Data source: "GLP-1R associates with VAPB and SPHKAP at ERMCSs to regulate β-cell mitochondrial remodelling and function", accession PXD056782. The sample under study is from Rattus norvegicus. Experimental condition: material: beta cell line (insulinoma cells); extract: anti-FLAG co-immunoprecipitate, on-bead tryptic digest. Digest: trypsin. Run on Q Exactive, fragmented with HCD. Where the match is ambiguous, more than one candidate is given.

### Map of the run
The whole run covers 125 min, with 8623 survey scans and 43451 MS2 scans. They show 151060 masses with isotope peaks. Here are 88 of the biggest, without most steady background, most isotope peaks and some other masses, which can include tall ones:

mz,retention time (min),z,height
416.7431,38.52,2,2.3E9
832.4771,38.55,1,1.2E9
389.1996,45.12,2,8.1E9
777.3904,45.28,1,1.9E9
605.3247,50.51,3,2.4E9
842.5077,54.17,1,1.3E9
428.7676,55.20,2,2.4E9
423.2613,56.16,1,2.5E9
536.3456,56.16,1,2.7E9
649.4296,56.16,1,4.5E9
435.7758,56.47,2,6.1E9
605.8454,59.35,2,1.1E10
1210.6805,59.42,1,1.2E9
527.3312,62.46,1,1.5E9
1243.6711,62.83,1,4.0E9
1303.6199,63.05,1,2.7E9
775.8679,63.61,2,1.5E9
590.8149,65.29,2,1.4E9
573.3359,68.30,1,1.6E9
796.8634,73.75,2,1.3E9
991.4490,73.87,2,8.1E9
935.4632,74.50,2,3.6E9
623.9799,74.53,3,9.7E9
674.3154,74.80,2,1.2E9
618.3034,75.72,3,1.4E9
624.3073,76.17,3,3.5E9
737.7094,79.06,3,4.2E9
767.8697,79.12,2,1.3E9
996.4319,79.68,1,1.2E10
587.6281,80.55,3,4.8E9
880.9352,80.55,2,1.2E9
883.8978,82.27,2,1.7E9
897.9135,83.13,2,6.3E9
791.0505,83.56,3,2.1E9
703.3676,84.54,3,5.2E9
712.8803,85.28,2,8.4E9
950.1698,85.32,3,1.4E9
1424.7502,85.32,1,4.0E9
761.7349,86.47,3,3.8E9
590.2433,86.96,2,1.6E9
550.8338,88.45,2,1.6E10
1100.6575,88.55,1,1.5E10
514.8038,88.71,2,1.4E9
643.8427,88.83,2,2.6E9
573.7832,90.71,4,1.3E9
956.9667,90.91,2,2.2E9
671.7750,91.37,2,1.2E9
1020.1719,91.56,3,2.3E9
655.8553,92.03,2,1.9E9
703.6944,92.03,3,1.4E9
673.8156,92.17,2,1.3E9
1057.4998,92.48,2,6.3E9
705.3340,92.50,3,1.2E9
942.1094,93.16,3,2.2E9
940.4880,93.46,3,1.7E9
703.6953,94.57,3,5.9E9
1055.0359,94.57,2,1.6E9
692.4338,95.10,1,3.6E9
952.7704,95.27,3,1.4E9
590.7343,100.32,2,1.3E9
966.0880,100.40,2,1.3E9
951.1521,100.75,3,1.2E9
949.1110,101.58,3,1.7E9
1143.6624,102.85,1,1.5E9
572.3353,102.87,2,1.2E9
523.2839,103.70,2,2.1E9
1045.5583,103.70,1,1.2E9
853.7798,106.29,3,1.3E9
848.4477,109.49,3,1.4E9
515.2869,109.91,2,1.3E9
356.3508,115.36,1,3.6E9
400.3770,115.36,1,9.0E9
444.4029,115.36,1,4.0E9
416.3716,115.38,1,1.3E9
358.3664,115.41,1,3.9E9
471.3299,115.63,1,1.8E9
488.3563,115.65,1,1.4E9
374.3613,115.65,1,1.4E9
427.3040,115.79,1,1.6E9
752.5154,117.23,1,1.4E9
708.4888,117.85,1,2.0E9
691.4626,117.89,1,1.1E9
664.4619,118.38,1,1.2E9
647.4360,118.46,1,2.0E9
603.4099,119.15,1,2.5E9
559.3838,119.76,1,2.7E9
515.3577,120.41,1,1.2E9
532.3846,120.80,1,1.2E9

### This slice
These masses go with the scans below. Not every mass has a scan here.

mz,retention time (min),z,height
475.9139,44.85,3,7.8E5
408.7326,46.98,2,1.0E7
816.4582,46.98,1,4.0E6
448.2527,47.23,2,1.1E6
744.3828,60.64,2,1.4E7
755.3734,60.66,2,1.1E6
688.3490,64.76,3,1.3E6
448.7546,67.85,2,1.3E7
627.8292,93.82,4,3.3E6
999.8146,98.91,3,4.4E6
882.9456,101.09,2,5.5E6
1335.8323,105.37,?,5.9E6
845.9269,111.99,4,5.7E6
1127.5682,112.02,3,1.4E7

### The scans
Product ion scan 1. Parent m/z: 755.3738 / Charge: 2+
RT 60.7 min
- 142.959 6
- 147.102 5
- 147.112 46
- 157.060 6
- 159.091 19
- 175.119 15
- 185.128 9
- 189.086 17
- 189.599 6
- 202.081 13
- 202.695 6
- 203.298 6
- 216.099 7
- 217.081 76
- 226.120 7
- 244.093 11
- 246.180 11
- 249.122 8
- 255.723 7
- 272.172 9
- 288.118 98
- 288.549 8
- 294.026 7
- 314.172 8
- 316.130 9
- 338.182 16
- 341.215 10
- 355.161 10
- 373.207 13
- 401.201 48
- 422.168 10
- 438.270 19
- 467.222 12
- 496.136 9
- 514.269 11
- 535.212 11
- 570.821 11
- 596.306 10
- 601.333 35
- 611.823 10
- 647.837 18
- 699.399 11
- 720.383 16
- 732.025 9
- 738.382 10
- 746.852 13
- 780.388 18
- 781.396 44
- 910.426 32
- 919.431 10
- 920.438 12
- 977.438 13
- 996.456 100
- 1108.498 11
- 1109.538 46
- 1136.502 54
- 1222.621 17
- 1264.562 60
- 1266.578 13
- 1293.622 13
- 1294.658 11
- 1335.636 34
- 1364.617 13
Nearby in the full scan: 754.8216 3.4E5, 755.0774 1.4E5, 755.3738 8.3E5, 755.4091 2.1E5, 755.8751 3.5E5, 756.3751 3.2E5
Peptide: SEALLSESAPEQVK plus a sodium ion in place of a proton (+21.982 Da), site not determined [high, 90%]
Fragment ions:
  147.112 y1
  185.128 internal-AL
  189.086 a2
  217.081 b2
  246.180 y2
  288.118 b3
  314.172 internal-EAL
  355.161 internal-PEQ
  373.207 a4
  401.201 b4
  746.852 p-NH3++
  996.456 y9
  1109.538 y10
  1136.502 b11
  1222.621 y11
  1264.562 b12

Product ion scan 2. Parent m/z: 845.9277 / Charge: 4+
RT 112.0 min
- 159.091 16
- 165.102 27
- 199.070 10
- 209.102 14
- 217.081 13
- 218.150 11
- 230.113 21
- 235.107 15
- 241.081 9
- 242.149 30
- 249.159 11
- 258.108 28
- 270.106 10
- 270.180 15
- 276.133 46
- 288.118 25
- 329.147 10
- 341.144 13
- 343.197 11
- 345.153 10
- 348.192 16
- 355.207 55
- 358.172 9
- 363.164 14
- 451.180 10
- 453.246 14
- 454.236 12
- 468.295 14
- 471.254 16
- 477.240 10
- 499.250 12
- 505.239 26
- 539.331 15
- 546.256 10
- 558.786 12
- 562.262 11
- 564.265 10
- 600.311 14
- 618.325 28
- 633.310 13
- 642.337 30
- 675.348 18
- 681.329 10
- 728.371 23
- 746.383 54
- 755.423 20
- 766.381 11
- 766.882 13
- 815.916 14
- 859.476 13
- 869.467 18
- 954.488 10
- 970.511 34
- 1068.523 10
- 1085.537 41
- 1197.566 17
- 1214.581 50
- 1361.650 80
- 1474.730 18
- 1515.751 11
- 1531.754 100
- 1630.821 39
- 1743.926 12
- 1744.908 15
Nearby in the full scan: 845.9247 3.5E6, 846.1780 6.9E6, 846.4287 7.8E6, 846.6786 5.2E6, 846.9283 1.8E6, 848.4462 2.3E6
Peptide: FQSAAIGALQEASEAYLVGLFEDTNLCAIHAK [very high, 99%]
Fragment ions:
  199.070 internal-SE-H2O
  209.102 internal-HA
  217.081 internal-SE
  218.150 y2
  230.113 internal-SAA
  235.107 internal-AY
  242.149 internal-LQ
  258.108 internal-QE
  270.106 internal-EAS-H2O
  270.180 internal-LVG
  276.133 b2
  288.118 internal-EAS
  329.147 internal-QEA
  343.197 internal-SAAI
  345.153 b3-H2O
  348.192 internal-AYL
  355.207 y3
  358.172 internal-QSAA
  363.164 b3
  451.180 internal-SEAY
  468.295 y4
  505.239 b5
  539.331 y5
  600.311 b6-H2O
  618.325 b6
  642.337 y6
  675.348 b7
  681.329 y12++
  728.371 b8-H2O
  746.383 b8
  755.423 y7
  766.381 y14++
  766.882 y14++ 13C
  815.916 y15++
  859.476 b9
  869.467 y8
  970.511 y9
  1068.523 y10-NH3
  1085.537 y10
  1214.581 y11
  1361.650 y12
  1474.730 b15
  1531.754 y14
  1630.821 y15
  1743.926 y16

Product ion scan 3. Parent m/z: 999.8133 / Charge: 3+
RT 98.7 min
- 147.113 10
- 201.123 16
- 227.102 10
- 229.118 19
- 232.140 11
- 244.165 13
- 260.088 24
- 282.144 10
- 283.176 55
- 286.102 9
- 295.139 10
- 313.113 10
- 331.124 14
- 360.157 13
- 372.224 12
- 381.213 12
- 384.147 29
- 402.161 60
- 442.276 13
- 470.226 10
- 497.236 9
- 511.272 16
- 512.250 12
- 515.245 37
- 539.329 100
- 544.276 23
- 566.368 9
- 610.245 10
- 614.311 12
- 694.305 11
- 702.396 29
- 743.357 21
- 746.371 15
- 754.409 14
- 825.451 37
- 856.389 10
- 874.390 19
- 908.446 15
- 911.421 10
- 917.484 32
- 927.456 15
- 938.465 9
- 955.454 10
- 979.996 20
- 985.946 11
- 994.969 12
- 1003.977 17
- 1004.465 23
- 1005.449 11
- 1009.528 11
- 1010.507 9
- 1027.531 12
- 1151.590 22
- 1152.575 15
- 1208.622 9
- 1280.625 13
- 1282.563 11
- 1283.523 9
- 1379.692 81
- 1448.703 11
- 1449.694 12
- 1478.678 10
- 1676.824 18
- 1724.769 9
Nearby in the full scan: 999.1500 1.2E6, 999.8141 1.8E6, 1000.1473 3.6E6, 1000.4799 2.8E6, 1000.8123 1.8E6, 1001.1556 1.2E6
Peptide: SGDAAIVEMVP[+15.9949]GKPM[+15.9949]CVESFSQYPPLGR [moderate, 80%]; SGDAAIVEM[+15.9949]VPGKPM[+15.9949]CVESFSQYPPLGR [very low, 10%]; SGDAAIVEMVPGKP[+15.9949]M[+15.9949]CVESFSQYPPLGR [very low, 10%]
The peaks do not settle the modification site.
Fragment ions (top candidate):
  201.123 internal-VE-CO
  229.118 internal-VE
  232.140 y2
  260.088 b3
  283.176 internal-GKP
  313.113 b4-H2O
  331.124 b4
  360.157 internal-VEM
  384.147 b5-H2O
  402.161 b5
  442.276 y4
  497.236 b6-H2O
  515.245 b6
  539.329 y5
  614.311 b7
  702.396 y6
  743.357 b8
  856.389 b9-H2O
  874.390 b9
  917.484 y8
  955.454 b10-H2O
  1003.977 y18-H2O++
  1004.465 y18-NH3++
  1151.590 y10
  1280.625 y11
  1379.692 y12

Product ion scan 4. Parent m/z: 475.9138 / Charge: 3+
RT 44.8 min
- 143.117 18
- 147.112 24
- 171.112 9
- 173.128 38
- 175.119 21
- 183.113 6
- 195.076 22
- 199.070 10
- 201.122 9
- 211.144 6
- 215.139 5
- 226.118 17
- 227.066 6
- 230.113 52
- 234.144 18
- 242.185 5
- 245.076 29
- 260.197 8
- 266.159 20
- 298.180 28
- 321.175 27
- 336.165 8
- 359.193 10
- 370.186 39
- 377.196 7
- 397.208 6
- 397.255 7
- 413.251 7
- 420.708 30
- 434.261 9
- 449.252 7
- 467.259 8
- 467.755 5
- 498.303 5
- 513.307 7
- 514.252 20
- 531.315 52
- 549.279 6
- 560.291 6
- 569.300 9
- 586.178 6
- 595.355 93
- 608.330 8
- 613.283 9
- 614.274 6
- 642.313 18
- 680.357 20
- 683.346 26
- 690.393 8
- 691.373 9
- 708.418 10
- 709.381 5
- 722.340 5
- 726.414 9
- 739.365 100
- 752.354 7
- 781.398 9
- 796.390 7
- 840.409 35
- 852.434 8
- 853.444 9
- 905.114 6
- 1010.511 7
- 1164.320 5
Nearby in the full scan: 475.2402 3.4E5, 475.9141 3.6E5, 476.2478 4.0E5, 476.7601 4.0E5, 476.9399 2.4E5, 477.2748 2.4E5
Peptide: TQVSGITPQHMAR [very high, 99%]
Fragment ions:
  175.119 y1
  230.113 b2
  359.193 internal-SGIT
  370.186 y6++
  377.196 y3
  420.708 y7++
  514.252 y4
  549.279 y10++
  569.300 b6-NH3
  642.313 y5
  722.340 y6-NH3
  739.365 y6
  840.409 y7
  1010.511 y9

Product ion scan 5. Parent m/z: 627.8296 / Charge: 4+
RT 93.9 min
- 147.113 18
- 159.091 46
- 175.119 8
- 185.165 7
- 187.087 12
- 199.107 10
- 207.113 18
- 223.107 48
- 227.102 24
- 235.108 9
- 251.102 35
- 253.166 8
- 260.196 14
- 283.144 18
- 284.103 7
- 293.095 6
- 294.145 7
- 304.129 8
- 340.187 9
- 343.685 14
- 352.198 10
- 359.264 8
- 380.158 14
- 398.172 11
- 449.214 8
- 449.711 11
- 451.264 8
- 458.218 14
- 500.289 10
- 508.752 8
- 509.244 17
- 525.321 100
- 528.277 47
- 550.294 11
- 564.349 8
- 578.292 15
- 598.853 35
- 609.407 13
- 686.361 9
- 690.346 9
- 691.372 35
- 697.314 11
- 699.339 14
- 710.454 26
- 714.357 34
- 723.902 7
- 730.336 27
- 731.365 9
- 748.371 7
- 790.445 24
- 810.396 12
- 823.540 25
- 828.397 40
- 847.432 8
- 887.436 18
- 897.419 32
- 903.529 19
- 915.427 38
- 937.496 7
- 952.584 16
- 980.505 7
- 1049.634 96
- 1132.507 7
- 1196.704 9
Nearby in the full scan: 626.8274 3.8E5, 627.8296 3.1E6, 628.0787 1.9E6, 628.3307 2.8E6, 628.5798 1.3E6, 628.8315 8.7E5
Peptide: LREEWNSFSYFPEITHIVIK [very high, 99%]
Fragment ions:
  147.113 y1
  159.091 immonium W
  199.107 internal-PE-CO
  207.113 internal-SF-CO
  223.107 internal-SY-CO
  227.102 internal-PE
  235.108 internal-SF
  251.102 internal-SY
  253.166 b2-NH3
  260.196 y2
  340.187 internal-PEI
  352.198 internal-ITH
  359.264 y3
  380.158 internal-FSY-H2O
  398.172 internal-FSY
  449.214 b7-H2O++
  449.711 b7-NH3++
  451.264 internal-THIV
  458.218 b7++
  525.321 y9++
  528.277 b4
  578.292 internal-PEITH
  598.853 y10++
  609.407 y5
  686.361 a5
  691.372 internal-PEITHI
  710.454 y6
  714.357 b5
  723.902 y12++
  730.336 b11++
  810.396 b6-H2O
  823.540 y7
  828.397 b6
  887.436 a7
  897.419 b7-H2O
  915.427 b7
  952.584 y8
  1049.634 y9
  1132.507 b9-NH3
  1196.704 y10

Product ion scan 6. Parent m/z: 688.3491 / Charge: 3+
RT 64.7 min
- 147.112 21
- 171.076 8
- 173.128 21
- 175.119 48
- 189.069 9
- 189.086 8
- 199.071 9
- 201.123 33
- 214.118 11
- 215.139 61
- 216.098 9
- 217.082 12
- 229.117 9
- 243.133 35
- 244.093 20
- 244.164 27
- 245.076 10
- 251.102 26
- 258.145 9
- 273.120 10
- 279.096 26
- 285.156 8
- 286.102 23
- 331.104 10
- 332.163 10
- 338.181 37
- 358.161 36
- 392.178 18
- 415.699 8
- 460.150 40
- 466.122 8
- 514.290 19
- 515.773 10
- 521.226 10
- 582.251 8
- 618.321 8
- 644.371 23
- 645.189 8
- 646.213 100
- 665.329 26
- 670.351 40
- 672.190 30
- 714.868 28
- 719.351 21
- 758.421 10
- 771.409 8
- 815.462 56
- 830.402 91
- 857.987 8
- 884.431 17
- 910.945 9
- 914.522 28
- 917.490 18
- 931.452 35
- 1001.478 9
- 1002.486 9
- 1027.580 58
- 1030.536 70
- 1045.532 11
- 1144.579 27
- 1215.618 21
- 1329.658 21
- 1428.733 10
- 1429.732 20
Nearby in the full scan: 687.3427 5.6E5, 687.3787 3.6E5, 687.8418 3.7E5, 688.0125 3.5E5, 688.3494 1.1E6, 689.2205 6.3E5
Peptide: LEDYIVNANPTLKEEGEK via the M+1 peak [very high, 99%]
Fragment ions:
  147.112 y1
  215.139 a2
  243.133 b2
  258.145 y2-H2O
  285.156 internal-VNA
  358.161 b3
  392.178 internal-DYI
  515.773 y9++
  521.226 b4
  665.329 y12++
  714.868 y13++
  719.351 y6
  771.409 y14++
  1030.536 y9
  1144.579 y10
  1215.618 y11
  1329.658 y12
  1428.733 y13
  1429.732 y13 13C

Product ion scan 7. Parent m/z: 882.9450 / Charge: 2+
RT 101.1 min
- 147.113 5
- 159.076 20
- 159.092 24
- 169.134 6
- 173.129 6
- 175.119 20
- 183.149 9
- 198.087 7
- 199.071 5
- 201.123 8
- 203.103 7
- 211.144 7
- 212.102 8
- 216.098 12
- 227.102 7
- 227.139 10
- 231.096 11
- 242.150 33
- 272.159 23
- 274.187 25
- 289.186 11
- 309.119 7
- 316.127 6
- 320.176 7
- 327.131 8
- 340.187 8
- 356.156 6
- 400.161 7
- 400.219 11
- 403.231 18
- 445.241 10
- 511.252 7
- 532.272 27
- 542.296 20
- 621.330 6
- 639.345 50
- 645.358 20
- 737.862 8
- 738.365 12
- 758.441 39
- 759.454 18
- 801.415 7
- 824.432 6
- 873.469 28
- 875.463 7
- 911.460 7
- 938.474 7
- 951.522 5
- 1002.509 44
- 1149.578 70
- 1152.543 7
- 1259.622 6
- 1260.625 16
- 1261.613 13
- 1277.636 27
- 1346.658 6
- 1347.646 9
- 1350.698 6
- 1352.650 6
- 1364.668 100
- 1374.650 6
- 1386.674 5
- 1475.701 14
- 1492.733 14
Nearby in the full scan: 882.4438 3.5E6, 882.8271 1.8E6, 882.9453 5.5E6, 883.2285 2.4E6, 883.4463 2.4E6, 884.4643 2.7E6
Peptide: SALQSQFEDLLEEVR via the M+1 peak [very high, 99%]
Fragment ions:
  159.076 b2
  175.119 y1
  198.087 internal-QS-H2O
  216.098 internal-QS
  242.150 internal-LQ
  272.159 b3
  274.187 y2
  400.219 b4
  403.231 y3
  532.272 y4
  645.358 y5
  737.862 y12-H2O++
  738.365 y12-H2O++ 13C
  758.441 y6
  873.469 y7
  1002.509 y8
  1149.578 y9
  1259.622 y10-H2O
  1260.625 y10-H2O 13C
  1277.636 y10
  1346.658 y11-H2O
  1347.646 y11-NH3
  1364.668 y11
  1475.701 y12-NH3
  1492.733 y12

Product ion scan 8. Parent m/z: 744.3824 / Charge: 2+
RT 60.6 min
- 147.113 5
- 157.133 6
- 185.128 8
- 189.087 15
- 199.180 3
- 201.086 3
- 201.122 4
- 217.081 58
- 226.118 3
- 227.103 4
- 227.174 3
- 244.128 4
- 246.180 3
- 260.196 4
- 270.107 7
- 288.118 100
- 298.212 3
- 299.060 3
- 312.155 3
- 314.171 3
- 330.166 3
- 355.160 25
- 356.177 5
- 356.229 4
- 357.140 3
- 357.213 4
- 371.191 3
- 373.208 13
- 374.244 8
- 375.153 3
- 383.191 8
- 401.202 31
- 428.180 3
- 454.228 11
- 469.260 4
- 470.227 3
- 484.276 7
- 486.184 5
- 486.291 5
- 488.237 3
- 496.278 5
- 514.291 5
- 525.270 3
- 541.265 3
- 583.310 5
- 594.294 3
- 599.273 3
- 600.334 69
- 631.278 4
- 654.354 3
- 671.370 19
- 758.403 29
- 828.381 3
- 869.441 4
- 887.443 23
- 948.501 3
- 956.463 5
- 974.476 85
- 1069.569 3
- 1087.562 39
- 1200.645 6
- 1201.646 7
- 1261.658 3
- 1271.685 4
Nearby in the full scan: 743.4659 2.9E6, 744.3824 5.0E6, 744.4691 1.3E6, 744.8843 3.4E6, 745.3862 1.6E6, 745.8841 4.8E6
Compared with scan 1, the neutral mass is about 21.98 Da lighter. The peaks in common include that scan's b2, b3, b4, y1 and y2. Moved by the same mass: that scan's y9 to 974.476, y10 to 1087.562, y11 to 1200.645.
Peptide: SEALLSESAPEQVK [very high, 99%]
Fragment ions:
  147.113 y1
  157.133 internal-AL-CO
  185.128 internal-AL
  189.087 a2
  199.180 internal-LL-CO
  201.086 internal-EA
  201.122 internal-LS
  217.081 b2
  227.103 internal-PE
  227.174 internal-LL
  246.180 y2
  270.107 b3-H2O
  288.118 b3
  298.212 internal-ALL
  312.155 internal-LSE-H2O
  314.171 internal-EAL
  330.166 internal-LSE
  355.160 internal-PEQ
  356.229 y3-H2O
  357.213 y3-NH3
  371.191 y7-NH3++
  373.208 a4
  375.153 internal-SESA
  383.191 b4-H2O
  401.202 b4
  454.228 internal-PEQV
  486.291 a5
  496.278 b5-H2O
  514.291 b5
  583.310 b6-H2O
  600.334 y5
  671.370 y6
  758.403 y7
  869.441 y8-H2O
  887.443 y8
  956.463 y9-H2O
  974.476 y9
  1087.562 y10
  1200.645 y11
  1201.646 y11 13C
  1271.685 y12

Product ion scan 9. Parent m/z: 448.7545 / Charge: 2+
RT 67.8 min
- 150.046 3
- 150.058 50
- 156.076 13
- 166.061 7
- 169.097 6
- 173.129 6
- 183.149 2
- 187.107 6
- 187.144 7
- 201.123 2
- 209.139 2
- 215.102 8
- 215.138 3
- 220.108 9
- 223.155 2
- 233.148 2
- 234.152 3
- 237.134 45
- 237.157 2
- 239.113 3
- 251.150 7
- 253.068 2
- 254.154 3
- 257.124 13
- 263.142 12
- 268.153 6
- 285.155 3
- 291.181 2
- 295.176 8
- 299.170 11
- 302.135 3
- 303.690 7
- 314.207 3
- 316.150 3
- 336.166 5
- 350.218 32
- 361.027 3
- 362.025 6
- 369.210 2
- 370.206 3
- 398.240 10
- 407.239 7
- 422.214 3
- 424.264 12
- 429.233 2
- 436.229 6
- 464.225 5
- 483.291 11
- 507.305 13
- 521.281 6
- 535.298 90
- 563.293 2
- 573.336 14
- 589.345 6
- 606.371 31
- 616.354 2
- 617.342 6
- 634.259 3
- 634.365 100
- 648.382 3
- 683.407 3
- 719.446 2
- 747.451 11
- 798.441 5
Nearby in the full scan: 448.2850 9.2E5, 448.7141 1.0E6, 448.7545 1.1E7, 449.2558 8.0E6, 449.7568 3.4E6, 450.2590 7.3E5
Peptide: no reliable match

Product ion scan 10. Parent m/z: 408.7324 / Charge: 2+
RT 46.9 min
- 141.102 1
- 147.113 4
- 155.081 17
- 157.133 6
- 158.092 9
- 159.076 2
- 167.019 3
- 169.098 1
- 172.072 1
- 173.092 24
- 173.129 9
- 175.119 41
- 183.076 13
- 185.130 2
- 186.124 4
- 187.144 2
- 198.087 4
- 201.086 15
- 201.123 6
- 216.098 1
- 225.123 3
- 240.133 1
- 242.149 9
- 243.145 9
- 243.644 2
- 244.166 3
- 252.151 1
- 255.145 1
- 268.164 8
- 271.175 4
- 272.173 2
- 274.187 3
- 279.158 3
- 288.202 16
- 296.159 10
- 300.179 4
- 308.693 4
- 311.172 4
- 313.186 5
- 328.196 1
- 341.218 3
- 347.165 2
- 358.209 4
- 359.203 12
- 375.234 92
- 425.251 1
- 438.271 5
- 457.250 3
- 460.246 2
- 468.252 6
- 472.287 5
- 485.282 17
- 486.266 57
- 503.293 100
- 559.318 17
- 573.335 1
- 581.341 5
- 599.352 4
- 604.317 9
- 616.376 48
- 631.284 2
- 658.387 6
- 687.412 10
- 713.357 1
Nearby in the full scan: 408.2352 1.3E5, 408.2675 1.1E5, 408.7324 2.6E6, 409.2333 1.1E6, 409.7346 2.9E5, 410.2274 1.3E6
Peptide: EALQSLR [very high, 98%]
Fragment ions:
  157.133 internal-AL-CO
  158.092 y1-NH3
  173.092 a2
  173.129 internal-SL-CO
  175.119 y1
  183.076 b2-H2O
  185.130 internal-AL
  198.087 internal-QS-H2O
  201.086 b2
  201.123 internal-SL
  216.098 internal-QS
  242.149 internal-LQ
  243.145 y4-H2O++
  252.151 y4++
  271.175 y2-NH3
  288.202 y2
  296.159 b3-H2O
  300.179 y5-NH3++
  308.693 y5++
  313.186 internal-ALQ
  358.209 y3-NH3
  375.234 y3
  485.282 y4-H2O
  486.266 y4-NH3
  503.293 y4
  599.352 y5-NH3
  616.376 y5
  687.412 y6

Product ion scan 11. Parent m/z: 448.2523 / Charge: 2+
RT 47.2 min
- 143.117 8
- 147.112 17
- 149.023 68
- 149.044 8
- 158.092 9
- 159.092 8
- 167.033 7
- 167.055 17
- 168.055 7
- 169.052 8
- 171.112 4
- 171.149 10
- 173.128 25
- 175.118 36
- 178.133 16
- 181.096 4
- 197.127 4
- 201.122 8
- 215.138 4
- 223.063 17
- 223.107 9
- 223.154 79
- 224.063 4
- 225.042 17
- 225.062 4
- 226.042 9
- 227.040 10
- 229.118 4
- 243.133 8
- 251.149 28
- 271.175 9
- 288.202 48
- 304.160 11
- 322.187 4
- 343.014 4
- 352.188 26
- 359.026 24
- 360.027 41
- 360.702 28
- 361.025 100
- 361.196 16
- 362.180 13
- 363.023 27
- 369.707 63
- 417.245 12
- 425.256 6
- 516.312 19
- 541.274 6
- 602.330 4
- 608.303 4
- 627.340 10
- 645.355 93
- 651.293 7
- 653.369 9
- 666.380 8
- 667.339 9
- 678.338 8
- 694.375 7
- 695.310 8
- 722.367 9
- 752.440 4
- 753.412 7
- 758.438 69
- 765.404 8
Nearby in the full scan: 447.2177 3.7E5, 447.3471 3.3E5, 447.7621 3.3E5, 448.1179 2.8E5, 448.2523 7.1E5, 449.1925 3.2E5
Peptide: HIEVELR [moderate, 75%]; HLEDLIR [very low, 20%]
More than one peptide fits the precursor and some of the fragments.
Fragment ions (top candidate):
  158.092 y1-NH3
  175.118 y1
  201.122 internal-EV-CO
  215.138 internal-IE-CO
  223.154 a2
  229.118 internal-EV
  243.133 internal-IE
  251.149 b2
  271.175 y2-NH3
  288.202 y2
  352.188 b6-H2O++
  361.196 b6++
  362.180 b3-H2O
  417.245 y3
  516.312 y4
  608.303 b5
  627.340 y5-H2O
  645.355 y5
  758.438 y6

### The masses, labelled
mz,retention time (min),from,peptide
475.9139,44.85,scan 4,TQVSGITPQHMAR
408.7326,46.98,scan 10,EALQSLR
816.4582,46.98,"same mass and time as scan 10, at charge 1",EALQSLR
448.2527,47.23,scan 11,HIEVELR (uncertain)
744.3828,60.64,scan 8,SEALLSESAPEQVK
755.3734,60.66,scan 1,SEALLSESAPEQVK with a sodium ion in place of a proton (+21.982 Da) (unlocalised)
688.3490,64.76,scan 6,LEDYIVNANPTLKEEGEK via the M+1 peak
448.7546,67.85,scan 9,no label
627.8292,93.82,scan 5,LREEWNSFSYFPEITHIVIK
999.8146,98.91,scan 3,SGDAAIVEMVP[+15.9949]GKPM[+15.9949]CVESFSQYPPLGR (site uncertain)
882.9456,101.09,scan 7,SALQSQFEDLLEEVR via the M+1 peak
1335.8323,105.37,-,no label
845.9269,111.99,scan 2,FQSAAIGALQEASEAYLVGLFEDTNLCAIHAK
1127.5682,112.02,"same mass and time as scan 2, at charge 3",FQSAAIGALQEASEAYLVGLFEDTNLCAIHAK